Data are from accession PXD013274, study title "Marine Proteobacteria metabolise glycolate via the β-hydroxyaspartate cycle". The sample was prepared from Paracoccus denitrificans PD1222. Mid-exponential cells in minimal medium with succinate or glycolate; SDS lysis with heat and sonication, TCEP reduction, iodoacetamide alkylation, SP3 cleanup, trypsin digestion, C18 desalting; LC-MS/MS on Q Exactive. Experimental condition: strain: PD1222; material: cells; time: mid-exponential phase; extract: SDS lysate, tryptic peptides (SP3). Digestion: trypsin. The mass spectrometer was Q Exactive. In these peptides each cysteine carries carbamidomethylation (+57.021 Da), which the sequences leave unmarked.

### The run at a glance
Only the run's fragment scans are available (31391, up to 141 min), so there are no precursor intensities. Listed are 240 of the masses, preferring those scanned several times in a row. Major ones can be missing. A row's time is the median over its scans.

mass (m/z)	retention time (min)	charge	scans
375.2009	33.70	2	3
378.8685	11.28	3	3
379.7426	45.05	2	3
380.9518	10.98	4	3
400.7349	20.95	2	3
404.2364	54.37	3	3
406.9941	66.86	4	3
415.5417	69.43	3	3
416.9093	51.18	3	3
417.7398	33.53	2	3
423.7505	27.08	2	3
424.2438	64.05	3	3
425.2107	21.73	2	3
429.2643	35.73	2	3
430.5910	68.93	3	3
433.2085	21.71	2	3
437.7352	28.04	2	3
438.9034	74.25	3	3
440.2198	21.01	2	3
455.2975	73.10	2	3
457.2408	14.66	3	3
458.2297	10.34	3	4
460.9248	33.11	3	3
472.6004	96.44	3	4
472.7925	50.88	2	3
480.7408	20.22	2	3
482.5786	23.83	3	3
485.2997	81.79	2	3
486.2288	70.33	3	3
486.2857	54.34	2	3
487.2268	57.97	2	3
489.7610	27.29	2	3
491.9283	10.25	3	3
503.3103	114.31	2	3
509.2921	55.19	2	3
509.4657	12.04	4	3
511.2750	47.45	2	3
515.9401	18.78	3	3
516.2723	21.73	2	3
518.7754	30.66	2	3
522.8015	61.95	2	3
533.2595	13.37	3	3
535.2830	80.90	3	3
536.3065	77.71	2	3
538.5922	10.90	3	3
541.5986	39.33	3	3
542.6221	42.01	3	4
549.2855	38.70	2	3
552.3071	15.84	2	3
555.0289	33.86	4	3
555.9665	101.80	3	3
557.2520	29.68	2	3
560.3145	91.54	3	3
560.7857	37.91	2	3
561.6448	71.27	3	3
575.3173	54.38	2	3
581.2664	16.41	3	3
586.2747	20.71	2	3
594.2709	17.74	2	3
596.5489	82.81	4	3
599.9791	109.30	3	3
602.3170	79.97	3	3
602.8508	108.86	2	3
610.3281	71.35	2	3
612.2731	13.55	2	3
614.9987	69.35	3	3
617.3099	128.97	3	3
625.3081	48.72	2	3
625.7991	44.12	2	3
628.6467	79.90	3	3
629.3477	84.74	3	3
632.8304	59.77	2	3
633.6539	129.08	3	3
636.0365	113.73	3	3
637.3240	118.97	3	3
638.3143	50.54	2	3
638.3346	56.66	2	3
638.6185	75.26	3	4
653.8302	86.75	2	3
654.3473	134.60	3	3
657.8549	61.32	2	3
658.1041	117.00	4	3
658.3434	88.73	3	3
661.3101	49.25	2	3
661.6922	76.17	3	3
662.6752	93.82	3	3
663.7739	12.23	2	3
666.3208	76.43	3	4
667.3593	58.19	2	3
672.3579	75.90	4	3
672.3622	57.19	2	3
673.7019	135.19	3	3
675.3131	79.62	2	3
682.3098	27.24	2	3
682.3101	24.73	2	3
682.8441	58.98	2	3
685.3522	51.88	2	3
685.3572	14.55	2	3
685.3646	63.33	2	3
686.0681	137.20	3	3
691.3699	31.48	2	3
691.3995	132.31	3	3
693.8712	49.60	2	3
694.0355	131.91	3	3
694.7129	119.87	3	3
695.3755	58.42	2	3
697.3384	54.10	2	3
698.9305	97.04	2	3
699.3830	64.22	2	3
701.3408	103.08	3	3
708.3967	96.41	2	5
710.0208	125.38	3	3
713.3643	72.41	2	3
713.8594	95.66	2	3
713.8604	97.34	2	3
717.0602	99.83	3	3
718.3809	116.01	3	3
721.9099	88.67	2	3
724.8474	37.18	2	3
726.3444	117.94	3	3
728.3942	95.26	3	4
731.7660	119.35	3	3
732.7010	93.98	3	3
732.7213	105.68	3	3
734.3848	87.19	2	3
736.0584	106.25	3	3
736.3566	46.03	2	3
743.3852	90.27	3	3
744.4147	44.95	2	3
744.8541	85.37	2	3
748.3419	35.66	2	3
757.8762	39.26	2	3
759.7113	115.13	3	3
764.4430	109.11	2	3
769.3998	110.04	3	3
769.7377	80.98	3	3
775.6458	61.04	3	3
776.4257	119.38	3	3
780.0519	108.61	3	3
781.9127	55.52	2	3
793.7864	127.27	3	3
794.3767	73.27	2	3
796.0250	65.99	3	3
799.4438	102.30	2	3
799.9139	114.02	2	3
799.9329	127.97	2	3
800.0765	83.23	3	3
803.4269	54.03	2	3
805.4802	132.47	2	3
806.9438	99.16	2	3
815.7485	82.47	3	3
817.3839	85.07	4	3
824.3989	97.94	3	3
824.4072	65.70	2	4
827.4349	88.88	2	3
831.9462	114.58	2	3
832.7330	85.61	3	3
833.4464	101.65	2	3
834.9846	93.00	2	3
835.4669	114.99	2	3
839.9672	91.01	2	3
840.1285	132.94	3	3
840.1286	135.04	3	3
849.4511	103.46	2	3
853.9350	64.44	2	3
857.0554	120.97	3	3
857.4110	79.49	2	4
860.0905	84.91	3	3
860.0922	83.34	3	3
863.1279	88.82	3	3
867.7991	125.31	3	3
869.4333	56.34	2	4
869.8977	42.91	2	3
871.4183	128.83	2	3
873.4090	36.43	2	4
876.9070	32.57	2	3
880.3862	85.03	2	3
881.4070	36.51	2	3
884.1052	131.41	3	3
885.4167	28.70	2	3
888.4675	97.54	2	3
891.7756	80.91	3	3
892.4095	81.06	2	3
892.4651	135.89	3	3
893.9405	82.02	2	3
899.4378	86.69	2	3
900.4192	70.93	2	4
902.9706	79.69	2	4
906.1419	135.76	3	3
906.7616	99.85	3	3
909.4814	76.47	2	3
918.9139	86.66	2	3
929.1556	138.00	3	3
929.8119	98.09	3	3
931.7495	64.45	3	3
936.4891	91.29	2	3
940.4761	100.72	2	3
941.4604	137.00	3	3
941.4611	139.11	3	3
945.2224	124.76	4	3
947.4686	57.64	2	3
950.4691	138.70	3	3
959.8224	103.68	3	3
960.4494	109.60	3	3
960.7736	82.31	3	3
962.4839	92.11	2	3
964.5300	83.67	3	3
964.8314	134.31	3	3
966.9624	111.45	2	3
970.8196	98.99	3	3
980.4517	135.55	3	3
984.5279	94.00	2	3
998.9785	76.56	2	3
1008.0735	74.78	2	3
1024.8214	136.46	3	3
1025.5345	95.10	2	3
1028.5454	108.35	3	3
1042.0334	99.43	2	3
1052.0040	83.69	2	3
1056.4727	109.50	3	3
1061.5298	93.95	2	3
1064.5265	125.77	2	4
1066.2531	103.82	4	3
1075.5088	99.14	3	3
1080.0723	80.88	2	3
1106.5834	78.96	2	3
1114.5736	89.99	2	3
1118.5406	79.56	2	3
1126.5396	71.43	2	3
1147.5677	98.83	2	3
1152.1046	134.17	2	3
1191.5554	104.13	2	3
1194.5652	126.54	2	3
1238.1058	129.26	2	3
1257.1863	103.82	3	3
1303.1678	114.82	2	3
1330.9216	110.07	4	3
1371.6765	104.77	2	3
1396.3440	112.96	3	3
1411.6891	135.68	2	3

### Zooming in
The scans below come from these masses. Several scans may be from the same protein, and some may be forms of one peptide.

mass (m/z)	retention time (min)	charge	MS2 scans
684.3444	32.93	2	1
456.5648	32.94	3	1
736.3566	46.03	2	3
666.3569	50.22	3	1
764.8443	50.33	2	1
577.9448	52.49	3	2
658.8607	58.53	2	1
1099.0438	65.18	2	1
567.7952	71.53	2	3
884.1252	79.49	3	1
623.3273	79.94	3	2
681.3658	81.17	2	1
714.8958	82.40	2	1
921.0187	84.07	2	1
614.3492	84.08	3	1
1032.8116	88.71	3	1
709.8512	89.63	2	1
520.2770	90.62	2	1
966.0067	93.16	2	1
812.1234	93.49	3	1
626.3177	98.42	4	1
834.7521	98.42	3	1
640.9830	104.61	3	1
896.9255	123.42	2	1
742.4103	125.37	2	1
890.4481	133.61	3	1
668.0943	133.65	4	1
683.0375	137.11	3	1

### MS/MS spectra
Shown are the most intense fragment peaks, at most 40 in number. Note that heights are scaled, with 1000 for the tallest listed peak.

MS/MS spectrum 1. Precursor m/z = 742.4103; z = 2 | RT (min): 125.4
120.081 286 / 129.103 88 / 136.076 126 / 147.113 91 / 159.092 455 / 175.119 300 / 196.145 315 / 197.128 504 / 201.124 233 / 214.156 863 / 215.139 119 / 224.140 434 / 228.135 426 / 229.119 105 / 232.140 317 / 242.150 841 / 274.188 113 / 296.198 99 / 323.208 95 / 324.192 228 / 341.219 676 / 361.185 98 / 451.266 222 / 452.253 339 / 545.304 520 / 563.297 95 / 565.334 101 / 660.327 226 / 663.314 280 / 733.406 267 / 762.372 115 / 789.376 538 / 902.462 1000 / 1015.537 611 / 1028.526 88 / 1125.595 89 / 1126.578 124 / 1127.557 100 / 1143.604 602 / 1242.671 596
Labelled peaks: 175.119 -> y1, 232.140 -> y2, 361.185 -> y3, 545.304 -> y5, 660.327 -> y6, 789.376 -> y7, 902.462 -> y8, 1015.537 -> y9, 1143.604 -> y10, 1242.671 -> y11, 242.150 -> b2, 341.219 -> b3, 1125.595 -> y10-H2O, 1126.578 -> y10-NH3, 563.297 -> y10-H2O²⁺, 224.140 -> b2-H2O, 323.208 -> b3-H2O, 324.192 -> b3-NH3, 451.266 -> b4-H2O, 452.253 -> b4-NH3, 565.334 -> b5-NH3, 214.156 -> a2, 733.406 -> parent-H2O²⁺, 228.135 -> VQ internal
Putative peptide: QLVQLLEDALEGR
P(correct): 99%
Alternatives: none
Source protein: GSCFA domain-containing protein (Pden_2100, A1B3U8)

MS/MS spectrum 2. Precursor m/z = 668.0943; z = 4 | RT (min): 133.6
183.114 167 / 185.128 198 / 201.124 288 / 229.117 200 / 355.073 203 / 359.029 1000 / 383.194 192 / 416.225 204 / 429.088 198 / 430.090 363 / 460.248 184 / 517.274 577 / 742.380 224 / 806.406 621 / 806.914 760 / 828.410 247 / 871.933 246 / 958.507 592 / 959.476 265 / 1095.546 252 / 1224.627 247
Labelled peaks: 416.225 -> y4, 517.274 -> y5, 958.507 -> y10, 1095.546 -> y11, 742.380 -> y15²⁺, 806.406 -> y17²⁺, 871.933 -> y18²⁺, 229.117 -> b2, 828.410 -> b9, 383.194 -> b4-H2O, 201.124 -> a2, 185.128 -> LA internal, 806.914 -> y17²⁺+i
Putative peptide: EVTAEGVAAVMGAFLGAHGLAAETGPSR
P(correct): 90%
Alternatives: none
Source protein: GSCFA domain-containing protein (Pden_2100, A1B3U8)

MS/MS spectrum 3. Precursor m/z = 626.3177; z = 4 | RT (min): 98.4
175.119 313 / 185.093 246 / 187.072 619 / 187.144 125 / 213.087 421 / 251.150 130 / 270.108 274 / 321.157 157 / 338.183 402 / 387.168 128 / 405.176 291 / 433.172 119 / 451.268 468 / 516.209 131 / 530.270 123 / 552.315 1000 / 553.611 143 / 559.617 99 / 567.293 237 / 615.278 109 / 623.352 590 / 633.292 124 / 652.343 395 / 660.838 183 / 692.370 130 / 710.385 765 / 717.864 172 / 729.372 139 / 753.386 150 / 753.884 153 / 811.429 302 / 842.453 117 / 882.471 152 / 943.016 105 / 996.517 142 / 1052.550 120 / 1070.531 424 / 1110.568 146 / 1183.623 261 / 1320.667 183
Labelled peaks: 175.119 -> y1, 338.183 -> y2, 451.268 -> y3, 552.315 -> y4, 623.352 -> y5, 710.385 -> y6, 811.429 -> y7, 882.471 -> y8, 1070.531 -> y10, 1183.623 -> y11, 1320.667 -> y12, 660.838 -> y12²⁺, 729.372 -> y13²⁺, 842.453 -> y15²⁺, 1052.550 -> y19²⁺, 187.072 -> b2, 321.157 -> y2-NH3, 692.370 -> y6-H2O, 185.093 -> DP-CO internal, 213.087 -> DP internal, 251.150 -> LH internal, 270.108 -> PDG internal, 433.172 -> PDGY internal, 633.292 -> PDGYTV internal
Putative peptide: ADPDGYTVLLHHIGMATSATLYR
P(correct): 99%
Alternatives: none
Source protein: Uncharacterized protein UPF0065 (Pden_4404, A1BAC4)

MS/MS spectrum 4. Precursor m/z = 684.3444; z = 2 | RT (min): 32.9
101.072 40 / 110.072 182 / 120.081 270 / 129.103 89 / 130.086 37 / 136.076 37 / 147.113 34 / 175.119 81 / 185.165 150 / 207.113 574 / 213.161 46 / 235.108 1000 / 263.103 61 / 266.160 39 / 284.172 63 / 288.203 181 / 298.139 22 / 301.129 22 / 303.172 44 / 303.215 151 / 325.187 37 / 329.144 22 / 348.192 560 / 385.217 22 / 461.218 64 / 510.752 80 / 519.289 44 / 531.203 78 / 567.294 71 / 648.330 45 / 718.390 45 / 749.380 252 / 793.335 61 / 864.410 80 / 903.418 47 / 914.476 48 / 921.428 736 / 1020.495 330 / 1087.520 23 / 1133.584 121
Labelled peaks: 147.113 -> y1, 303.215 -> y2, 519.289 -> y4, 648.330 -> y5, 749.380 -> y6, 864.410 -> y7, 921.428 -> y8, 461.218 -> y8²⁺, 1020.495 -> y9, 510.752 -> y9²⁺, 1133.584 -> y10, 567.294 -> y10²⁺, 235.108 -> b2, 348.192 -> b3, 129.103 -> y1-H2O, 130.086 -> y1-NH3, 903.418 -> y8-H2O, 207.113 -> a2, 185.165 -> LV-CO internal, 213.161 -> LV internal, 120.081 -> imm F
Putative peptide: SFLVGDTETDRK
P(correct): 99%
Alternatives: none
Source protein: phosphoglycolate phosphatase (Pden_0617, A1AZN5)

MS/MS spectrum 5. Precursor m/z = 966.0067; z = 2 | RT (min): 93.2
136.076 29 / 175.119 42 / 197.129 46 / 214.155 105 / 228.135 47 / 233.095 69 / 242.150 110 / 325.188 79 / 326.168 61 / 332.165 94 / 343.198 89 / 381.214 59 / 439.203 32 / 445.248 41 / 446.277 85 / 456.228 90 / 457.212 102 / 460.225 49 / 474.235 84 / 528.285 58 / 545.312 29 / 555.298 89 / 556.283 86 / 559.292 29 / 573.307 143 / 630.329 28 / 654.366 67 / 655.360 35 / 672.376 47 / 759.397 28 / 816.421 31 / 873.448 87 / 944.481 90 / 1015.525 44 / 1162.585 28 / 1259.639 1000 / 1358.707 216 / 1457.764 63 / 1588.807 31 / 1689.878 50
Labelled peaks: 175.119 -> y1, 446.277 -> y4, 759.397 -> y7, 816.421 -> y8, 873.448 -> y9, 944.481 -> y10, 1015.525 -> y11, 1162.585 -> y12, 1259.639 -> y13, 630.329 -> y13²⁺, 1358.707 -> y14, 1457.764 -> y15, 1588.807 -> y16, 1689.878 -> y17, 242.150 -> b2, 343.198 -> b3, 474.235 -> b4, 573.307 -> b5, 672.376 -> b6, 325.188 -> b3-H2O, 326.168 -> b3-NH3, 456.228 -> b4-H2O, 457.212 -> b4-NH3, 555.298 -> b5-H2O, 556.283 -> b5-NH3, 654.366 -> b6-H2O, 214.155 -> a2, 545.312 -> a5, 197.129 -> VP internal, 233.095 -> TM internal, 332.165 -> TMV internal, 445.248 -> ITMV internal
Putative peptide: QITMVVPFAAGGPTDTVAR
P(correct): 99%
Alternatives: none
Source protein: Uncharacterized protein UPF0065 (Pden_4404, A1BAC4)

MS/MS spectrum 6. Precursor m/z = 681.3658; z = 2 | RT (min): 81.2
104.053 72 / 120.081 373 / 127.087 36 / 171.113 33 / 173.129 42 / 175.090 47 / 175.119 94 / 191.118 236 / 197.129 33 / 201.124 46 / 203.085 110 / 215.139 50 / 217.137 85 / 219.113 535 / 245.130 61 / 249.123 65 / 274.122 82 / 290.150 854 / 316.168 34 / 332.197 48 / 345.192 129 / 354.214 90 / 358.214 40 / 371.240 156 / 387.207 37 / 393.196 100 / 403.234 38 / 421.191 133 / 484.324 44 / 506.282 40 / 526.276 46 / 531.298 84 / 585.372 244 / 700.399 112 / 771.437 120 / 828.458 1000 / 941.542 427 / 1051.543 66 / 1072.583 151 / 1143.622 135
Labelled peaks: 175.119 -> y1, 371.240 -> y3, 484.324 -> y4, 585.372 -> y5, 700.399 -> y6, 771.437 -> y7, 828.458 -> y8, 941.542 -> y9, 1072.583 -> y10, 1143.622 -> y11, 219.113 -> b2, 290.150 -> b3, 421.191 -> b4, 354.214 -> y3-NH3, 191.118 -> a2, 393.196 -> a4, 171.113 -> IG internal, 175.090 -> AM-CO internal, 197.129 -> PV internal, 203.085 -> AM internal, 215.139 -> TL internal, 217.137 -> MI-CO internal, 245.130 -> MI internal, 274.122 -> AAM internal, 316.168 -> AMI internal, 387.207 -> AAMI internal, 104.053 -> imm M, 120.081 -> imm F
Putative peptide: FAAMIGADTLPVR
P(correct): 99%
Alternatives: none
Source protein: phosphoglycolate phosphatase (Pden_0617, A1AZN5)

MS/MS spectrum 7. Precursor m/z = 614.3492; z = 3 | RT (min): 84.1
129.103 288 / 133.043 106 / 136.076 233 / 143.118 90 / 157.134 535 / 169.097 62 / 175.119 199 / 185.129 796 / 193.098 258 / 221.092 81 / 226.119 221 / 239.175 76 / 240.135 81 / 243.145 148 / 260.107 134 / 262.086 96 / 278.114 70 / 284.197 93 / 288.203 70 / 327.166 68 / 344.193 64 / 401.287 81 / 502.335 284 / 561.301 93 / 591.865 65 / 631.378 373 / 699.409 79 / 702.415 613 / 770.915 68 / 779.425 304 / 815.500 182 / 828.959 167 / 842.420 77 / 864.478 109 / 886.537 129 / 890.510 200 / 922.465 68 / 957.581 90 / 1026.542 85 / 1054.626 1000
Labelled peaks: 175.119 -> y1, 288.203 -> y2, 401.287 -> y3, 502.335 -> y4, 631.378 -> y5, 702.415 -> y6, 815.500 -> y7, 886.537 -> y8, 957.581 -> y9, 1054.626 -> y10, 591.865 -> y11²⁺, 699.409 -> y13²⁺, 779.425 -> y14²⁺, 828.959 -> y15²⁺, 864.478 -> y16²⁺, 185.129 -> b2, 284.197 -> b3, 1026.542 -> b10, 770.915 -> y14-NH3²⁺, 157.134 -> a2, 169.097 -> PA internal, 240.135 -> PAA internal, 243.145 -> NK internal, 260.107 -> VC internal, 262.086 -> CT internal, 344.193 -> TNK internal, 133.043 -> imm C(cam)
Putative peptide: LAVCTNKPAALAETLLR
P(correct): 99%
Alternatives: none
Source protein: phosphoglycolate phosphatase (Pden_0617, A1AZN5)

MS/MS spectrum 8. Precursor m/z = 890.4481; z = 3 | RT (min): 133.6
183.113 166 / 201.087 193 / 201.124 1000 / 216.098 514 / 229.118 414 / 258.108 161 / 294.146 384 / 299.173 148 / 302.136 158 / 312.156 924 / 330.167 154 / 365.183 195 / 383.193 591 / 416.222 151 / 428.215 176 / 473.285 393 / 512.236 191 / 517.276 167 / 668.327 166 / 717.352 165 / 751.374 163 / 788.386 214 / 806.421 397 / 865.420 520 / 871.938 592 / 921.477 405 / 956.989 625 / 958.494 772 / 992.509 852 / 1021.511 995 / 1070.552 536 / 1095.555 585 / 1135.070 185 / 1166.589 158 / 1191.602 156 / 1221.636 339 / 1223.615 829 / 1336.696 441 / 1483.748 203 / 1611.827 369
Same neutral mass as scan 2, at another charge and at about the same time. Recurring here: scan 2's b2, y4, y5, y10, y11, y17²⁺ and y18²⁺.
Labelled peaks: 416.222 -> y4, 517.276 -> y5, 717.352 -> y7, 788.386 -> y8, 958.494 -> y10, 1095.555 -> y11, 1166.589 -> y12, 1223.615 -> y13, 1336.696 -> y14, 1483.748 -> y15, 1611.827 -> y17, 806.421 -> y17²⁺, 871.938 -> y18²⁺, 921.477 -> y19²⁺, 956.989 -> y20²⁺, 992.509 -> y21²⁺, 1070.552 -> y23²⁺, 1135.070 -> y24²⁺, 229.118 -> b2, 330.167 -> b3, 312.156 -> b3-H2O, 383.193 -> b4-H2O, 512.236 -> b5-H2O, 668.327 -> b7-H2O, 201.124 -> a2, 201.087 -> AE internal, 258.108 -> AEG internal, 299.173 -> GVAA internal, 302.136 -> TAE internal
Putative peptide: EVTAEGVAAVMGAFLGAHGLAAETGPSR
P(correct): 99%
Alternatives: none
Source protein: GSCFA domain-containing protein (Pden_2100, A1B3U8)

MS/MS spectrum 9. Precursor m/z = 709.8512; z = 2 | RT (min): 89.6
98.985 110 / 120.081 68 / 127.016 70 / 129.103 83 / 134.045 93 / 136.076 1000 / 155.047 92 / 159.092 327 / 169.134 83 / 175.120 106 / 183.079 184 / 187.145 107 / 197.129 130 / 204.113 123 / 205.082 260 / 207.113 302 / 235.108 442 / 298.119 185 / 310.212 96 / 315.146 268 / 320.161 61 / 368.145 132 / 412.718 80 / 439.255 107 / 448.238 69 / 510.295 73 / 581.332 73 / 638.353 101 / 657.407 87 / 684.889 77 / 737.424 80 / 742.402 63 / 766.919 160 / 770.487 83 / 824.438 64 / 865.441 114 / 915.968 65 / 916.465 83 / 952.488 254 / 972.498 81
Labelled peaks: 134.045 -> y1, 205.082 -> y2, 368.145 -> y3, 315.146 -> b2, 824.438 -> b7, 952.488 -> b9, 298.119 -> b2-NH3, 169.134 -> PV-CO internal, 197.129 -> PV internal, 207.113 -> YA-CO internal, 235.108 -> YA internal, 310.212 -> PVI internal, 320.161 -> GVY internal, 439.255 -> PVIE internal, 510.295 -> PVIEA internal, 581.332 -> PVIEAA internal, 136.076 -> imm Y, 159.092 -> imm W
Putative peptide: WQPVIEAAGVYAD
P(correct): 99%
Alternatives: none
Source protein: Uncharacterized protein UPF0065 (Pden_4404, A1BAC4)

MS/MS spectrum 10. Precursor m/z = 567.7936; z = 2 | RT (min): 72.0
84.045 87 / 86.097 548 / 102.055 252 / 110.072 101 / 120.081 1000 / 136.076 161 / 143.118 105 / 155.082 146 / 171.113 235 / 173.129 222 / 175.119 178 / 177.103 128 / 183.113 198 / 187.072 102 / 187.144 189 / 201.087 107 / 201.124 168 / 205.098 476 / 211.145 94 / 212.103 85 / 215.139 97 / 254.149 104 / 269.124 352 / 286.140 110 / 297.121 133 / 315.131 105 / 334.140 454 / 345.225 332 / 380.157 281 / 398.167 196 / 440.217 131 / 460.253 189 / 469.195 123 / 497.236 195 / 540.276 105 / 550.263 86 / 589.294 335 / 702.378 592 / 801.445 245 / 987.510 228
Labelled peaks: 175.119 -> y1, 345.225 -> y3, 460.253 -> y4, 589.294 -> y5, 702.378 -> y6, 801.445 -> y7, 987.510 -> y9, 205.098 -> b2, 334.140 -> b3, 177.103 -> a2, 143.118 -> LG-CO internal, 171.113 -> LG internal, 187.072 -> GE internal, 286.140 -> GEV internal, 84.045 -> imm E-H2O, 86.097 -> imm L/I, 102.055 -> imm E, 120.081 -> imm F
Putative peptide: FGEVLEDLGR
P(correct): 99%
Alternatives: none
Source protein: GSCFA domain-containing protein (Pden_2100, A1B3U8)

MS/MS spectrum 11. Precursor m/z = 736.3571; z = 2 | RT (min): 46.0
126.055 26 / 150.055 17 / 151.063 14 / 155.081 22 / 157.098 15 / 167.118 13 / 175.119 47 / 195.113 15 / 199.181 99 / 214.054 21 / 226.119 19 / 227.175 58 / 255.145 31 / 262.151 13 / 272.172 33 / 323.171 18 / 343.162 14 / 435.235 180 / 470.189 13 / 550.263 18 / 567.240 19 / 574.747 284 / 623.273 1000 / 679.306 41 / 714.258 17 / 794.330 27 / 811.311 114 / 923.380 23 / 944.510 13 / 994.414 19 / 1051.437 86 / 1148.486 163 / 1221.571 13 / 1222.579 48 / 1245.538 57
Labelled peaks: 175.119 -> y1, 272.172 -> y2, 435.235 -> y3, 550.263 -> y4, 679.306 -> y5, 794.330 -> y6, 923.380 -> y7, 994.414 -> y8, 1051.437 -> y9, 1148.486 -> y10, 574.747 -> y10²⁺, 1245.538 -> y11, 623.273 -> y11²⁺, 227.175 -> b2, 255.145 -> y2-NH3, 199.181 -> a2, 155.081 -> PG internal, 167.118 -> PP-CO internal, 195.113 -> PP internal, 226.119 -> PGA internal, 323.171 -> PPGA internal, 470.189 -> PGAED internal, 567.240 -> PPGAED internal
Putative peptide: LLPPGAEDEDYPR
P(correct): 99%
Alternatives: none
Source protein: phosphoglycolate phosphatase (Pden_0617, A1AZN5)

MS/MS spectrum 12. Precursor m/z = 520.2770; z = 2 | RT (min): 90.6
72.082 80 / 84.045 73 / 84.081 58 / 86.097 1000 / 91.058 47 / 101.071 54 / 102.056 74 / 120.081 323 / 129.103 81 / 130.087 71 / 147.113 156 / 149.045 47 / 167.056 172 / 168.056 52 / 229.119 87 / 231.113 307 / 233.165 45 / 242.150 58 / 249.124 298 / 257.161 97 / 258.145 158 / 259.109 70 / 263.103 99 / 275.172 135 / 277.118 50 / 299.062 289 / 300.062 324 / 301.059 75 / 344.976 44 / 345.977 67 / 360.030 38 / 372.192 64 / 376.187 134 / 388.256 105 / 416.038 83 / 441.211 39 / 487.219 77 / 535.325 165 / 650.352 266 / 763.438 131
Labelled peaks: 147.113 -> y1, 275.172 -> y2, 388.256 -> y3, 535.325 -> y4, 650.352 -> y5, 763.438 -> y6, 277.118 -> b2, 129.103 -> y1-H2O, 130.087 -> y1-NH3, 257.161 -> y2-H2O, 258.145 -> y2-NH3, 259.109 -> b2-H2O, 372.192 -> b3-H2O, 487.219 -> b4-H2O, 102.056 -> a1, 249.124 -> a2, 229.119 -> LD internal, 242.150 -> LQ internal, 263.103 -> DF internal, 376.187 -> FLD internal, 84.045 -> imm E-H2O, 84.081 -> imm K-NH3, 86.097 -> imm L/I, 101.071 -> imm Q, 120.081 -> imm F
Putative peptide: EFLDFLQK
P(correct): 99%
Alternatives: none
Source protein: DUF2852 domain-containing protein (Pden_2846, A1B5Y6)

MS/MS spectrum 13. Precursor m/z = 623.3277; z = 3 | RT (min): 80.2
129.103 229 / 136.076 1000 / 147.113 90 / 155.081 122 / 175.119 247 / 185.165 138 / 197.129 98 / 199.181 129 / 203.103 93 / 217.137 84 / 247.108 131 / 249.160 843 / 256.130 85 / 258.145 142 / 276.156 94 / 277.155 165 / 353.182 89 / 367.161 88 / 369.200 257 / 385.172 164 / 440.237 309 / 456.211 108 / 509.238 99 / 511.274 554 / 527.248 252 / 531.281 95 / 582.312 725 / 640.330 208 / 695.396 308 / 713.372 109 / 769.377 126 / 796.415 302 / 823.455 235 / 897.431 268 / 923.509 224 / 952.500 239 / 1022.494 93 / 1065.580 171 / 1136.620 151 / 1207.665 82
Labelled peaks: 175.119 -> y1, 369.200 -> y3, 440.237 -> y4, 511.274 -> y5, 582.312 -> y6, 695.396 -> y7, 823.455 -> y8, 952.500 -> y9, 1065.580 -> y10, 1136.620 -> y11, 1207.665 -> y12, 796.415 -> y16²⁺, 531.281 -> y16³⁺, 277.155 -> b2, 249.160 -> a2, 155.081 -> PG internal, 256.130 -> PGT internal, 385.172 -> PGTE internal, 456.211 -> PGTEA internal, 527.248 -> PGTEAA internal, 136.076 -> imm Y
Putative peptide: LYPGTEAALEQLAAAGHR
P(correct): 99%
Alternatives: none
Source protein: phosphoglycolate phosphatase (Pden_0617, A1AZN5)

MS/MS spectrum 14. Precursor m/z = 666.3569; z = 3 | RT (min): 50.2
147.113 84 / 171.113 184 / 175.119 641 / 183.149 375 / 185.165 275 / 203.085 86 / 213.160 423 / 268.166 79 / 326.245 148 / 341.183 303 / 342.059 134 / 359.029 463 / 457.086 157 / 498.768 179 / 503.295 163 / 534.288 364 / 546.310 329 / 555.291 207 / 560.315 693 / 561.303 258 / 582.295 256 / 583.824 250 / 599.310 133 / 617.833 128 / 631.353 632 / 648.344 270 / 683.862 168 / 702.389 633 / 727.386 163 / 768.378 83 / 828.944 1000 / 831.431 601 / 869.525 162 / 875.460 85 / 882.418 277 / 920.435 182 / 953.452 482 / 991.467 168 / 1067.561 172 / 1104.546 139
Labelled peaks: 175.119 -> y1, 503.295 -> y5, 560.315 -> y6, 631.353 -> y7, 702.389 -> y8, 831.431 -> y9, 828.944 -> y17²⁺, 341.183 -> b3, 498.768 -> b9²⁺, 1067.561 -> b10, 534.288 -> b10²⁺, 583.824 -> b11²⁺, 648.344 -> b12²⁺, 683.862 -> b13²⁺, 171.113 -> AV internal
Putative peptide: KPDPRPYAAAVEAAGGTVAR
P(correct): 90%
Alternatives: none
Source protein: phosphoglycolate phosphatase (Pden_0617, A1AZN5)

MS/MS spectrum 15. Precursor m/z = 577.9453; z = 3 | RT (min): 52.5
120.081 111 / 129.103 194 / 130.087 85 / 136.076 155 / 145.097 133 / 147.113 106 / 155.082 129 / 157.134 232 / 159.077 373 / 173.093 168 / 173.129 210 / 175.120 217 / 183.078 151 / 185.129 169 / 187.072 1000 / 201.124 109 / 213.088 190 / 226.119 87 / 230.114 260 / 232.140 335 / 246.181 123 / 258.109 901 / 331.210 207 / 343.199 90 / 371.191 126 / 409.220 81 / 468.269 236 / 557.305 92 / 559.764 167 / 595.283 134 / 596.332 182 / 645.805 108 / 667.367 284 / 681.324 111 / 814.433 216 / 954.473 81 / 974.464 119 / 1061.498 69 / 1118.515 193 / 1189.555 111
Labelled peaks: 175.120 -> y1, 232.140 -> y2, 331.210 -> y3, 468.269 -> y4, 596.332 -> y5, 667.367 -> y6, 814.433 -> y7, 974.464 -> y8, 1061.498 -> y9, 1118.515 -> y10, 559.764 -> y10²⁺, 1189.555 -> y11, 595.283 -> y11²⁺, 645.805 -> y12²⁺, 681.324 -> y13²⁺, 187.072 -> b2, 258.109 -> b3, 371.191 -> b4, 159.077 -> a2, 230.114 -> a3, 343.199 -> a4, 145.097 -> AT-CO internal, 155.082 -> AT-H2O internal, 157.134 -> AI-CO internal, 173.093 -> AT internal, 185.129 -> AI internal, 120.081 -> imm F
Putative peptide: DAAIATAGSCFAQHVGR
P(correct): 99%
Alternatives: none
Source protein: GSCFA domain-containing protein (Pden_2100, A1B3U8)

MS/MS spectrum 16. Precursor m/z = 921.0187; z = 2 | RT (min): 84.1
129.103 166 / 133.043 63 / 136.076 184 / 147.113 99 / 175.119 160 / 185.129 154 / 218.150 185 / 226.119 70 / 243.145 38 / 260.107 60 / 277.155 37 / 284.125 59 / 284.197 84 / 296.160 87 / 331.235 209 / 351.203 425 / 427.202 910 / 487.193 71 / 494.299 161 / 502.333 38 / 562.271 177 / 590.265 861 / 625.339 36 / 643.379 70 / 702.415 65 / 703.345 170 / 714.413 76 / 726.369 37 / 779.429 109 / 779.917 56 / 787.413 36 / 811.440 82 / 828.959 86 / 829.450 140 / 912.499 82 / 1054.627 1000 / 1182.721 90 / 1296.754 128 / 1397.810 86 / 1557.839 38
Same neutral mass as scan 7, at another charge and at about the same time. Recurring here: scan 7's b2, b3, y1, y4, y6, y10, y14²⁺ and y15²⁺.
Labelled peaks: 175.119 -> y1, 502.333 -> y4, 702.415 -> y6, 1054.627 -> y10, 1182.721 -> y11, 1296.754 -> y12, 1397.810 -> y13, 1557.839 -> y14, 779.429 -> y14²⁺, 828.959 -> y15²⁺, 185.129 -> b2, 284.197 -> b3, 787.413 -> b7, 912.499 -> parent-NH3²⁺, 133.043 -> imm C(cam)
Putative peptide: LAVCTNKPAALAETLLR
P(correct): 99%
Alternatives: none
Source protein: phosphoglycolate phosphatase (Pden_0617, A1AZN5)

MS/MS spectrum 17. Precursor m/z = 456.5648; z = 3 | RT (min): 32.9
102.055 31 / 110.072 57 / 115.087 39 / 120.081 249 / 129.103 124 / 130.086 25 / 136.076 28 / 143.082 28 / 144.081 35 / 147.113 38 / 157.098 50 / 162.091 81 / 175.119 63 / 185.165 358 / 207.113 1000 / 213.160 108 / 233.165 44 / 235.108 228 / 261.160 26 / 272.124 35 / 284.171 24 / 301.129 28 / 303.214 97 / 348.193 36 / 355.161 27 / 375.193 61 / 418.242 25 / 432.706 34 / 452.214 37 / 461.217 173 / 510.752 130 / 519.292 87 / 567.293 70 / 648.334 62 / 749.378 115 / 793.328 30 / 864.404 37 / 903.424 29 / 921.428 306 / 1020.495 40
Same neutral mass as scan 4, in a different charge state and at about the same time. Shared peaks include that scan's y5, y6, y7, y8, y8²⁺, y9, y9²⁺ and y10²⁺.
Labelled peaks: 147.113 -> y1, 303.214 -> y2, 418.242 -> y3, 519.292 -> y4, 648.334 -> y5, 749.378 -> y6, 375.193 -> y6²⁺, 864.404 -> y7, 432.706 -> y7²⁺, 921.428 -> y8, 461.217 -> y8²⁺, 1020.495 -> y9, 510.752 -> y9²⁺, 567.293 -> y10²⁺, 235.108 -> b2, 348.193 -> b3, 129.103 -> y1-H2O, 130.086 -> y1-NH3, 903.424 -> y8-H2O, 452.214 -> y8-H2O²⁺, 207.113 -> a2, 157.098 -> VG internal, 185.165 -> LV-CO internal, 213.160 -> LV internal, 233.165 -> FL-CO internal, 261.160 -> FL internal, 272.124 -> VGD internal, 102.055 -> imm E, 120.081 -> imm F
Putative peptide: SFLVGDTETDRK
P(correct): 99%
Alternatives: none
Source protein: phosphoglycolate phosphatase (Pden_0617, A1AZN5)

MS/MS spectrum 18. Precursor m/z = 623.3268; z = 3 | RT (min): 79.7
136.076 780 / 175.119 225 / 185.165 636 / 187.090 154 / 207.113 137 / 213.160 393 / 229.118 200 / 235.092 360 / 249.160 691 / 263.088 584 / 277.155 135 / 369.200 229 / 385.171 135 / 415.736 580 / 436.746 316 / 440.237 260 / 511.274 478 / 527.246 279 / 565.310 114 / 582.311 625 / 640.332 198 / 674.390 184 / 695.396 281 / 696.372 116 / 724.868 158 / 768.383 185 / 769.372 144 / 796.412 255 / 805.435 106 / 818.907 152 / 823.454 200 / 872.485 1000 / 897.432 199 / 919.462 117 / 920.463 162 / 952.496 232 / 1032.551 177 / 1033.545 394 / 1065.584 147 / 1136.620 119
Same precursor as scan 13. Recurring here: that scan's y5, y6, y7, y8, y9, y10, y11 and y16²⁺.
Labelled peaks: 175.119 -> y1, 369.200 -> y3, 440.237 -> y4, 511.274 -> y5, 582.311 -> y6, 695.396 -> y7, 823.454 -> y8, 952.496 -> y9, 1065.584 -> y10, 1136.620 -> y11, 796.412 -> y16²⁺, 277.155 -> b2, 249.160 -> a2, 385.171 -> PGTE internal, 527.246 -> PGTEAA internal, 136.076 -> imm Y
Putative peptide: LYPGTEAALEQLAAAGHR
P(correct): 99%
Alternatives: none
Source protein: phosphoglycolate phosphatase (Pden_0617, A1AZN5)

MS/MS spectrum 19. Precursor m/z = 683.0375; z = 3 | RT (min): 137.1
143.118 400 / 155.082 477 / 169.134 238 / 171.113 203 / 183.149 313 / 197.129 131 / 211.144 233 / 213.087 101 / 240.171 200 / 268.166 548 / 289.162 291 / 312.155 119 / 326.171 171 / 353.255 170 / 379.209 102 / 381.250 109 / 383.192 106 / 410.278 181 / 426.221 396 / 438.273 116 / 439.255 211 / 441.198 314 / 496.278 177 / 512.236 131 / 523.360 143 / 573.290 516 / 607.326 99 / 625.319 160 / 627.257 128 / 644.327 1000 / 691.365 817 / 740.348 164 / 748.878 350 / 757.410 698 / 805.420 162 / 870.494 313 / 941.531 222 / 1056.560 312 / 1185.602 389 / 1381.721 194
Labelled peaks: 289.162 -> y3, 426.221 -> y4, 573.290 -> y5, 644.327 -> y6, 757.410 -> y7, 379.209 -> y7²⁺, 870.494 -> y8, 941.531 -> y9, 1056.560 -> y10, 1185.602 -> y11, 1381.721 -> y13, 691.365 -> y13²⁺, 748.878 -> y14²⁺, 805.420 -> y15²⁺, 607.326 -> y17³⁺, 171.113 -> b2, 438.273 -> b5, 143.118 -> a2, 410.278 -> a5, 155.082 -> GP internal, 169.134 -> PV-CO internal, 183.149 -> PL-CO internal, 197.129 -> PV internal, 211.144 -> PL internal, 213.087 -> DP internal, 268.166 -> LGP internal, 312.155 -> DPV internal, 326.171 -> LDP internal, 381.250 -> LGPL internal, 439.255 -> PLLD internal, 441.198 -> DPVE internal, 512.236 -> PVEDA internal, 625.319 -> PVEDAL internal
Putative peptide: GLGPLLDPVEDALIAFHGGR
P(correct): 99%
Alternatives: none
Source protein: phosphoglycolate phosphatase (Pden_0617, A1AZN5)

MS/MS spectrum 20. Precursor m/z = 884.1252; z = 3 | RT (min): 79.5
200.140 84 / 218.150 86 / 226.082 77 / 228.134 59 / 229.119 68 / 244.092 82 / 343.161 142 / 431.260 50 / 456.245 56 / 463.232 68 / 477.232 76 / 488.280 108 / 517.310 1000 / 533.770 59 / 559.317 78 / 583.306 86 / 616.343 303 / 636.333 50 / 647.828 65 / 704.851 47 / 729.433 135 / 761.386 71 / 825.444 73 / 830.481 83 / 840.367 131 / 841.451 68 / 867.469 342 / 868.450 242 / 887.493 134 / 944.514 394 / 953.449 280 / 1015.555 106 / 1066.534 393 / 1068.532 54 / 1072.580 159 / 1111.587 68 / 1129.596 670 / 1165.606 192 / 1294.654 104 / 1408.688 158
Labelled peaks: 218.150 -> y2, 431.260 -> y4, 488.280 -> y5, 559.317 -> y6, 616.343 -> y7, 729.433 -> y8, 830.481 -> y9, 887.493 -> y10, 944.514 -> y11, 1015.555 -> y12, 1072.580 -> y13, 1129.596 -> y14, 840.367 -> b8, 953.449 -> b9, 477.232 -> b9²⁺, 1066.534 -> b10, 533.770 -> b10²⁺, 1165.606 -> b11, 583.306 -> b11²⁺, 1294.654 -> b12, 647.828 -> b12²⁺, 1408.688 -> b13, 704.851 -> b13²⁺, 761.386 -> b14²⁺, 200.140 -> y2-H2O, 1111.587 -> y14-H2O, 226.082 -> EN-H2O internal, 228.134 -> NI internal, 229.119 -> DL internal, 244.092 -> EN internal, 343.161 -> VEN internal, 456.245 -> IVEN internal
Putative peptide: MSADLGHQIIVENIGGAGGTLGAGNVAK
P(correct): 99%
Alternatives: none
Source protein: Uncharacterized protein UPF0065 (Pden_4404, A1BAC4)

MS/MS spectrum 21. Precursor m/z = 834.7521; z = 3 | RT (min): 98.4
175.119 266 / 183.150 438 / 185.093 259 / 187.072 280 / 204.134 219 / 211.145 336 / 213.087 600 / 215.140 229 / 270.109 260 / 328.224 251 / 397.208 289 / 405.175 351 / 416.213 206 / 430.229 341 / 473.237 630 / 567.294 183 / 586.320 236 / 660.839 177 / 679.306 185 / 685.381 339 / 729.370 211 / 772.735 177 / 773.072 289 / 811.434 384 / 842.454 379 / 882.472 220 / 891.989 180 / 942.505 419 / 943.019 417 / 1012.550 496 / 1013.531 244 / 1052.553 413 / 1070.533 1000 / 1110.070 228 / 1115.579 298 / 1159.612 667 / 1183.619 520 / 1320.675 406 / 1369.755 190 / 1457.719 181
Same neutral mass as scan 3, in a different charge state and at about the same time. Recurring here: scan 3's y8, y10, y11, y12, y12²⁺, y13²⁺, y15²⁺ and y19²⁺.
Labelled peaks: 175.119 -> y1, 811.434 -> y7, 882.472 -> y8, 1070.533 -> y10, 1183.619 -> y11, 1320.675 -> y12, 660.839 -> y12²⁺, 729.370 -> y13²⁺, 842.454 -> y15²⁺, 891.989 -> y16²⁺, 942.505 -> y17²⁺, 1052.553 -> y19²⁺, 1110.070 -> y20²⁺, 772.735 -> y21³⁺, 187.072 -> b2, 185.093 -> DP-CO internal, 213.087 -> DP internal, 215.140 -> TL internal, 270.109 -> PDG internal, 773.072 -> y21³⁺+i
Putative peptide: ADPDGYTVLLHHIGMATSATLYR
P(correct): 99%
Alternatives: none
Source protein: Uncharacterized protein UPF0065 (Pden_4404, A1BAC4)

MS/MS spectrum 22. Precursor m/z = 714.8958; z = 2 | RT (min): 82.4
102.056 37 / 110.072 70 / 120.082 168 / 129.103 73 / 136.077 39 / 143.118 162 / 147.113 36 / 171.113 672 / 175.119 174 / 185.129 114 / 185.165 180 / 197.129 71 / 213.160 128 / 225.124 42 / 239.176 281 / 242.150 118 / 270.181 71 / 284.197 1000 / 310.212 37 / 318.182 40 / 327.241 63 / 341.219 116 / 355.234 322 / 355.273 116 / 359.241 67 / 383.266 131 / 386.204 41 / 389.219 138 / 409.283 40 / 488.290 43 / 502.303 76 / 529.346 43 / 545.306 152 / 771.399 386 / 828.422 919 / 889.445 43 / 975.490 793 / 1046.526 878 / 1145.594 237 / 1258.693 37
Labelled peaks: 175.119 -> y1, 359.241 -> y3, 545.306 -> y5, 771.399 -> y7, 386.204 -> y7²⁺, 828.422 -> y8, 975.490 -> y9, 1046.526 -> y10, 1145.594 -> y11, 171.113 -> b2, 284.197 -> b3, 383.266 -> b4, 143.118 -> a2, 355.273 -> a4, 185.129 -> AL internal, 185.165 -> LV-CO internal, 213.160 -> LV internal, 318.182 -> VAF internal, 355.234 -> ALVA internal, 102.056 -> imm E, 120.082 -> imm F
Putative peptide: VALVAFGPEGEALR
P(correct): 99%
Alternatives: none
Source protein: phosphoglycolate phosphatase (Pden_0617, A1AZN5)

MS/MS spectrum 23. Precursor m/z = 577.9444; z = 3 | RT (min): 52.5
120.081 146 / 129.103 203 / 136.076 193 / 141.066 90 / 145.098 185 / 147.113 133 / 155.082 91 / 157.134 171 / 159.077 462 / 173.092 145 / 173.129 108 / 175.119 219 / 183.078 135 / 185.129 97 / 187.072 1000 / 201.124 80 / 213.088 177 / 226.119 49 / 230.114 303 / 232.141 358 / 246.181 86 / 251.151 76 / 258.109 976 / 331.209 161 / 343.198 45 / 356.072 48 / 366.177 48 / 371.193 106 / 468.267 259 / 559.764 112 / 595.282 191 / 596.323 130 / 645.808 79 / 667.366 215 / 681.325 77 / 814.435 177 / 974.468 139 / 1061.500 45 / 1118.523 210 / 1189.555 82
The same precursor as scan 15 and at about the same time. Recurring here: scan 15's y8, y9, y10, y10²⁺, y11, y11²⁺, y12²⁺ and y13²⁺.
Labelled peaks: 175.119 -> y1, 232.141 -> y2, 331.209 -> y3, 468.267 -> y4, 596.323 -> y5, 667.366 -> y6, 814.435 -> y7, 974.468 -> y8, 1061.500 -> y9, 1118.523 -> y10, 559.764 -> y10²⁺, 1189.555 -> y11, 595.282 -> y11²⁺, 645.808 -> y12²⁺, 681.325 -> y13²⁺, 187.072 -> b2, 258.109 -> b3, 371.193 -> b4, 159.077 -> a2, 230.114 -> a3, 343.198 -> a4, 145.098 -> AT-CO internal, 155.082 -> AT-H2O internal, 157.134 -> AI-CO internal, 173.092 -> AT internal, 185.129 -> AI internal, 120.081 -> imm F
Putative peptide: DAAIATAGSCFAQHVGR
P(correct): 99%
Alternatives: none
Source protein: GSCFA domain-containing protein (Pden_2100, A1B3U8)

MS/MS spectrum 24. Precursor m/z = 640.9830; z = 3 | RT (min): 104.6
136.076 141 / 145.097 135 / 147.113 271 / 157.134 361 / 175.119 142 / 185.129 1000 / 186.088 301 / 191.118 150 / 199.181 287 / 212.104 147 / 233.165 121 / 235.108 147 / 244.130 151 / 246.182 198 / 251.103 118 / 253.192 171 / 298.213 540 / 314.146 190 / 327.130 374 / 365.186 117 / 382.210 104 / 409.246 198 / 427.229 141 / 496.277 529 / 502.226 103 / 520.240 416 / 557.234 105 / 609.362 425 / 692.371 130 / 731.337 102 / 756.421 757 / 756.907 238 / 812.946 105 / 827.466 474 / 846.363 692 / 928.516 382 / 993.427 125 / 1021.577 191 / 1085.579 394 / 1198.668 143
Labelled peaks: 147.113 -> y1, 246.182 -> y2, 409.246 -> y3, 496.277 -> y4, 609.362 -> y5, 827.466 -> y7, 928.516 -> y8, 244.130 -> b2, 520.240 -> b4, 731.337 -> b6, 846.363 -> b7, 993.427 -> b8, 502.226 -> b4-H2O, 212.104 -> PN internal, 251.103 -> SY internal, 327.130 -> PND internal, 136.076 -> imm Y
Putative peptide: KDFEPNDFTAFISYVK
P(correct): 99%
Alternatives: none
Source protein: Uncharacterized protein UPF0065 (Pden_4404, A1BAC4)
Probable co-eluting peptide: IALIGAGQIGGTLAHLAAM[+15.9949]K, charge 3, m/z 641.37; its peaks: 185.129 -> b2, 298.213 -> b3, 365.186 -> y3, 1085.579 -> y11, 1198.668 -> y12

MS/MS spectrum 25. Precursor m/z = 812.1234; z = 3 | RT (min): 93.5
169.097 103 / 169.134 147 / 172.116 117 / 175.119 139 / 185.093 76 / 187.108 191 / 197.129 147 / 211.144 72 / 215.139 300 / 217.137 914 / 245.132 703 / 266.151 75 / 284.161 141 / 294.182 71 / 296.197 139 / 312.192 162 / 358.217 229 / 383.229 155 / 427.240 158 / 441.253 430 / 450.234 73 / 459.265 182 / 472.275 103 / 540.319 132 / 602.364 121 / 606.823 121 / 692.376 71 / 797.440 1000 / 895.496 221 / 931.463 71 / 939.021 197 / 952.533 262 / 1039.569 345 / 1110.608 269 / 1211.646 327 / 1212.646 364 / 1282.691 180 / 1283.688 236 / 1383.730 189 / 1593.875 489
Labelled peaks: 175.119 -> y1, 602.364 -> y6, 952.533 -> y10, 1039.569 -> y11, 1110.608 -> y12, 1211.646 -> y13, 1282.691 -> y14, 1383.730 -> y15, 692.376 -> y15²⁺, 1593.875 -> y17, 797.440 -> y17²⁺, 939.021 -> y20²⁺, 245.132 -> b2, 358.217 -> b3, 459.265 -> b4, 441.253 -> b4-H2O, 540.319 -> b5-H2O, 217.137 -> a2, 169.097 -> VS-H2O internal, 169.134 -> PV-CO internal, 185.093 -> SP internal, 187.108 -> VS internal, 197.129 -> PV internal, 211.144 -> PL internal, 215.139 -> LT internal, 266.151 -> VSP-H2O internal, 284.161 -> VSP internal, 294.182 -> PVP internal, 312.192 -> PLT internal, 383.229 -> VSPV internal, 1212.646 -> y13+i, 1283.688 -> y14+i
Putative peptide: MILTVSPVPLTATASGGHVLAATAR
P(correct): 99%
Alternatives: none
Source protein: GSCFA domain-containing protein (Pden_2100, A1B3U8)

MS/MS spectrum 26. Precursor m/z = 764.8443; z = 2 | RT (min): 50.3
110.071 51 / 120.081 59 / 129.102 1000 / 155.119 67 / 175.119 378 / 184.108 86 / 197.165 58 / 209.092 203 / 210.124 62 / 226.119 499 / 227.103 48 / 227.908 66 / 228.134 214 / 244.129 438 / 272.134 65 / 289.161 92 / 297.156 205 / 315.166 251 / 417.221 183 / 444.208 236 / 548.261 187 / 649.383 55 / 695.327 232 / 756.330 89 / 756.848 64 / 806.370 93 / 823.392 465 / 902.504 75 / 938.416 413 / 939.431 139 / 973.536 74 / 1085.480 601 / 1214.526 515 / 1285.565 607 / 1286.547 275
Labelled peaks: 175.119 -> y1, 289.161 -> y2, 417.221 -> y3, 548.261 -> y4, 695.327 -> y5, 823.392 -> y6, 938.416 -> y7, 1085.480 -> y8, 1214.526 -> y9, 1285.565 -> y10, 244.129 -> b2, 315.166 -> b3, 444.208 -> b4, 272.134 -> y2-NH3, 806.370 -> y6-NH3, 226.119 -> b2-H2O, 227.103 -> b2-NH3, 297.156 -> b3-H2O, 756.330 -> parent-NH3²⁺, 120.081 -> imm F
Putative peptide: DKAEFDQFMQNR
P(correct): 99%
Alternatives: none
Source protein: DUF2852 domain-containing protein (Pden_2846, A1B5Y6)

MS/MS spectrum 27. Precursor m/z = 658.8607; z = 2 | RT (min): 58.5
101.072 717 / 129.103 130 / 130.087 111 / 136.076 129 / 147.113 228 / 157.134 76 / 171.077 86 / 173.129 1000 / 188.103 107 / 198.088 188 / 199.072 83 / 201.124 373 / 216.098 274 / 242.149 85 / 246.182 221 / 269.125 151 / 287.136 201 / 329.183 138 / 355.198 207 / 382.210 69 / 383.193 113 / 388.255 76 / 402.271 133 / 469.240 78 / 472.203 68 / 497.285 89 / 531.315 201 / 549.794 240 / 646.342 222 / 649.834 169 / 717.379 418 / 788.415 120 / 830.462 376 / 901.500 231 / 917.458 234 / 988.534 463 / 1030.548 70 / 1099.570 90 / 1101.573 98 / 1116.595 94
Labelled peaks: 147.113 -> y1, 246.182 -> y2, 402.271 -> y4, 531.315 -> y5, 646.342 -> y6, 717.379 -> y7, 830.462 -> y8, 901.500 -> y9, 988.534 -> y10, 1116.595 -> y11, 201.124 -> b2, 329.183 -> b3, 129.103 -> y1-H2O, 130.087 -> y1-NH3, 1099.570 -> y11-NH3, 549.794 -> y11-H2O²⁺, 469.240 -> b5-H2O, 173.129 -> a2, 188.103 -> QS-CO internal, 198.088 -> QS-H2O internal, 216.098 -> QS internal, 242.149 -> LQ internal, 269.125 -> QSA-H2O internal, 287.136 -> QSA internal, 101.072 -> imm Q
Putative peptide: SLQSALADEGVVK
P(correct): 90%
Alternatives: none
Source protein: Uncharacterized protein UPF0065 (Pden_4404, A1BAC4)

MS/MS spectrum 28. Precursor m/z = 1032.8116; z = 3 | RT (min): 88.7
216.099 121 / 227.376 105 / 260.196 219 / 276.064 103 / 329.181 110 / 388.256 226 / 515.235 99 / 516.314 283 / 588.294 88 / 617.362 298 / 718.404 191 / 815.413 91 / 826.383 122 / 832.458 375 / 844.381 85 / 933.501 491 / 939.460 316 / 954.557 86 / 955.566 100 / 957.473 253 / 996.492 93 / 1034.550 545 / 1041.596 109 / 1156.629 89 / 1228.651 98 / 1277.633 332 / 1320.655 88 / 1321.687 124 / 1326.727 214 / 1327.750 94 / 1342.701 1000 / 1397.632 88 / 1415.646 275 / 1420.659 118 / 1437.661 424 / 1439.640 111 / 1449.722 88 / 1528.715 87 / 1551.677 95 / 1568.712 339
Labelled peaks: 260.196 -> y2, 388.256 -> y3, 516.314 -> y4, 617.362 -> y5, 718.404 -> y6, 832.458 -> y7, 933.501 -> y8, 1034.550 -> y9, 1277.633 -> y11, 1437.661 -> y12, 1568.712 -> y13, 216.099 -> b3, 515.235 -> b6, 844.381 -> b9, 957.473 -> b10, 1415.646 -> b15, 1528.715 -> b16, 815.413 -> y7-NH3, 1420.659 -> y12-NH3, 1551.677 -> y13-NH3, 826.383 -> b9-H2O, 939.460 -> b10-H2O, 996.492 -> b11-H2O, 1397.632 -> b15-H2O, 276.064 -> CD internal
Putative peptide: GTGPAMTDLLGGQTDIMCDQTTNTTQQIK
P(correct): 99%
Alternatives: none
Source protein: Uncharacterized protein UPF0065 (Pden_4404, A1BAC4)

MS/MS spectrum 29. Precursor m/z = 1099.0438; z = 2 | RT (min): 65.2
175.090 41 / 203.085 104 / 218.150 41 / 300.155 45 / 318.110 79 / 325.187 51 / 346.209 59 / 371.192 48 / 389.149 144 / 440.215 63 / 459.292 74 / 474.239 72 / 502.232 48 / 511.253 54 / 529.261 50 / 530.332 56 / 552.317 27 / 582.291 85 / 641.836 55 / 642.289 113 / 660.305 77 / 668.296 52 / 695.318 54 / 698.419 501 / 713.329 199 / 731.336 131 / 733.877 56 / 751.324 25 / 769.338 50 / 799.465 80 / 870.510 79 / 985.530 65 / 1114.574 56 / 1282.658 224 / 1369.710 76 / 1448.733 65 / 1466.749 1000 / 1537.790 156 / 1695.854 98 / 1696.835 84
Labelled peaks: 218.150 -> y2, 346.209 -> y3, 459.292 -> y4, 530.332 -> y5, 698.419 -> y7, 799.465 -> y8, 870.510 -> y9, 985.530 -> y10, 1114.574 -> y11, 1282.658 -> y13, 641.836 -> y13²⁺, 1466.749 -> y15, 733.877 -> y15²⁺, 1537.790 -> y16, 1695.854 -> y18, 203.085 -> b2, 389.149 -> b4, 502.232 -> b5, 660.305 -> b7, 731.336 -> b8, 1448.733 -> y15-H2O, 642.289 -> b7-H2O, 713.329 -> b8-H2O, 175.090 -> a2, 474.239 -> a5, 300.155 -> ADL internal, 318.110 -> MAD internal, 552.317 -> PAALQA internal
Putative peptide: AMADLGTAPSPAEDATPAALQAK
P(correct): 99%
Alternatives: none
Source protein: Uncharacterized protein UPF0065 (Pden_4404, A1BAC4)

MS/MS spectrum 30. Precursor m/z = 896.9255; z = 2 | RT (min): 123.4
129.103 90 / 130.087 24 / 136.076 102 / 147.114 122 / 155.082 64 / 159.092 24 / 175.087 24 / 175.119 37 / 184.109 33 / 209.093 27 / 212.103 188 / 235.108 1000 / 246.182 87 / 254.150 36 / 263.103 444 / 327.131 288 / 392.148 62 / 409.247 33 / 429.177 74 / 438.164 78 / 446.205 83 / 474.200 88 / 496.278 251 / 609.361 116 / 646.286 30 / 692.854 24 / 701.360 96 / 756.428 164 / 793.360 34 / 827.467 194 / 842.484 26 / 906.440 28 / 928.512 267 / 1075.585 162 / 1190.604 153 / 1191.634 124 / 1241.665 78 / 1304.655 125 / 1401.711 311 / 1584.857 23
Against scan 24, the neutral mass is about 128.09 Da lighter. The peaks in common include that scan's y1, y2, y3, y4, y5, y7 and y8. Moved by the same mass: that scan's b4 to 392.148 (b3 here).
Labelled peaks: 147.114 -> y1, 246.182 -> y2, 409.247 -> y3, 496.278 -> y4, 609.361 -> y5, 756.428 -> y6, 827.467 -> y7, 928.512 -> y8, 1075.585 -> y9, 1190.604 -> y10, 1304.655 -> y11, 1401.711 -> y12, 701.360 -> y12²⁺, 263.103 -> b2, 392.148 -> b3, 129.103 -> y1-H2O, 130.087 -> y1-NH3, 692.854 -> y12-NH3²⁺, 235.108 -> a2, 184.109 -> PN-CO internal, 212.103 -> PN internal, 327.131 -> PND internal, 474.200 -> PNDF internal, 646.286 -> PNDFTA internal, 136.076 -> imm Y
Putative peptide: DFEPNDFTAFISYVK
P(correct): 99%
Alternatives: none
Source protein: Uncharacterized protein UPF0065 (Pden_4404, A1BAC4)

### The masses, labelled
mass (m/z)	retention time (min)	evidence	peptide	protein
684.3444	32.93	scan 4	SFLVGDTETDRK	phosphoglycolate phosphatase (A1AZN5)
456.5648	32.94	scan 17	SFLVGDTETDRK	phosphoglycolate phosphatase (A1AZN5)
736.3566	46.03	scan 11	LLPPGAEDEDYPR	phosphoglycolate phosphatase (A1AZN5)
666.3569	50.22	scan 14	KPDPRPYAAAVEAAGGTVAR	phosphoglycolate phosphatase (A1AZN5)
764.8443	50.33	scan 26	DKAEFDQFMQNR	DUF2852 domain-containing protein (A1B5Y6)
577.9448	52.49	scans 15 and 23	DAAIATAGSCFAQHVGR	GSCFA domain-containing protein (A1B3U8)
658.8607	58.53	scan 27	SLQSALADEGVVK	Uncharacterized protein UPF0065 (A1BAC4)
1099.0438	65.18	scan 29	AMADLGTAPSPAEDATPAALQAK	Uncharacterized protein UPF0065 (A1BAC4)
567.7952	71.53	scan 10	FGEVLEDLGR	GSCFA domain-containing protein (A1B3U8)
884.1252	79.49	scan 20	MSADLGHQIIVENIGGAGGTLGAGNVAK	Uncharacterized protein UPF0065 (A1BAC4)
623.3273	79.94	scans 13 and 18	LYPGTEAALEQLAAAGHR	phosphoglycolate phosphatase (A1AZN5)
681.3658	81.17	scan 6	FAAMIGADTLPVR	phosphoglycolate phosphatase (A1AZN5)
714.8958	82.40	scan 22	VALVAFGPEGEALR	phosphoglycolate phosphatase (A1AZN5)
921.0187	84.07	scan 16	LAVCTNKPAALAETLLR	phosphoglycolate phosphatase (A1AZN5)
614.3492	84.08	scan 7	LAVCTNKPAALAETLLR	phosphoglycolate phosphatase (A1AZN5)
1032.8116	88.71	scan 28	GTGPAMTDLLGGQTDIMCDQTTNTTQQIK	Uncharacterized protein UPF0065 (A1BAC4)
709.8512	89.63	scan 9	WQPVIEAAGVYAD	Uncharacterized protein UPF0065 (A1BAC4)
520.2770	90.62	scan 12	EFLDFLQK	DUF2852 domain-containing protein (A1B5Y6)
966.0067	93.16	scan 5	QITMVVPFAAGGPTDTVAR	Uncharacterized protein UPF0065 (A1BAC4)
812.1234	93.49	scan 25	MILTVSPVPLTATASGGHVLAATAR	GSCFA domain-containing protein (A1B3U8)
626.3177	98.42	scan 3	ADPDGYTVLLHHIGMATSATLYR	Uncharacterized protein UPF0065 (A1BAC4)
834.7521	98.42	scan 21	ADPDGYTVLLHHIGMATSATLYR	Uncharacterized protein UPF0065 (A1BAC4)
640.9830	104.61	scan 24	KDFEPNDFTAFISYVK	Uncharacterized protein UPF0065 (A1BAC4)
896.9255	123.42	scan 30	DFEPNDFTAFISYVK	Uncharacterized protein UPF0065 (A1BAC4)
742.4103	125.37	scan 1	QLVQLLEDALEGR	GSCFA domain-containing protein (A1B3U8)
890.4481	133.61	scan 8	EVTAEGVAAVMGAFLGAHGLAAETGPSR	GSCFA domain-containing protein (A1B3U8)
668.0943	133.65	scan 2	EVTAEGVAAVMGAFLGAHGLAAETGPSR	GSCFA domain-containing protein (A1B3U8)
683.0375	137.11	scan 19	GLGPLLDPVEDALIAFHGGR	phosphoglycolate phosphatase (A1AZN5)

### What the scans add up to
- Scans 1, 2, 8, 10, 15, 23 and 25: 5 peptides of GSCFA domain-containing protein (Pden_2100, A1B3U8). These scans cover residues 62-78, 122-134, 229-238, 252-276 and 320-347 of its 373 residues.
- Scans 3, 5, 9, 20, 21, 24, 27, 28, 29 and 30: 9 peptides of Uncharacterized protein UPF0065 (Pden_4404, A1BAC4). These scans cover residues 29-47, 53-103, 130-145, 184-212, 269-304 and 312-324 of its 324 residues.
- Scans 4, 6, 7, 11, 13, 14, 16, 17, 18, 19 and 22: 8 peptides of phosphoglycolate phosphatase (Pden_0617, A1AZN5). These scans cover residues 32-51, 66-78, 93-127, 135-179 and 188-201 of its 224 residues.
- Scans 12 and 26: 2 peptides of DUF2852 domain-containing protein (Pden_2846, A1B5Y6). These scans cover residues 105-112 and 118-129 of its 137 residues.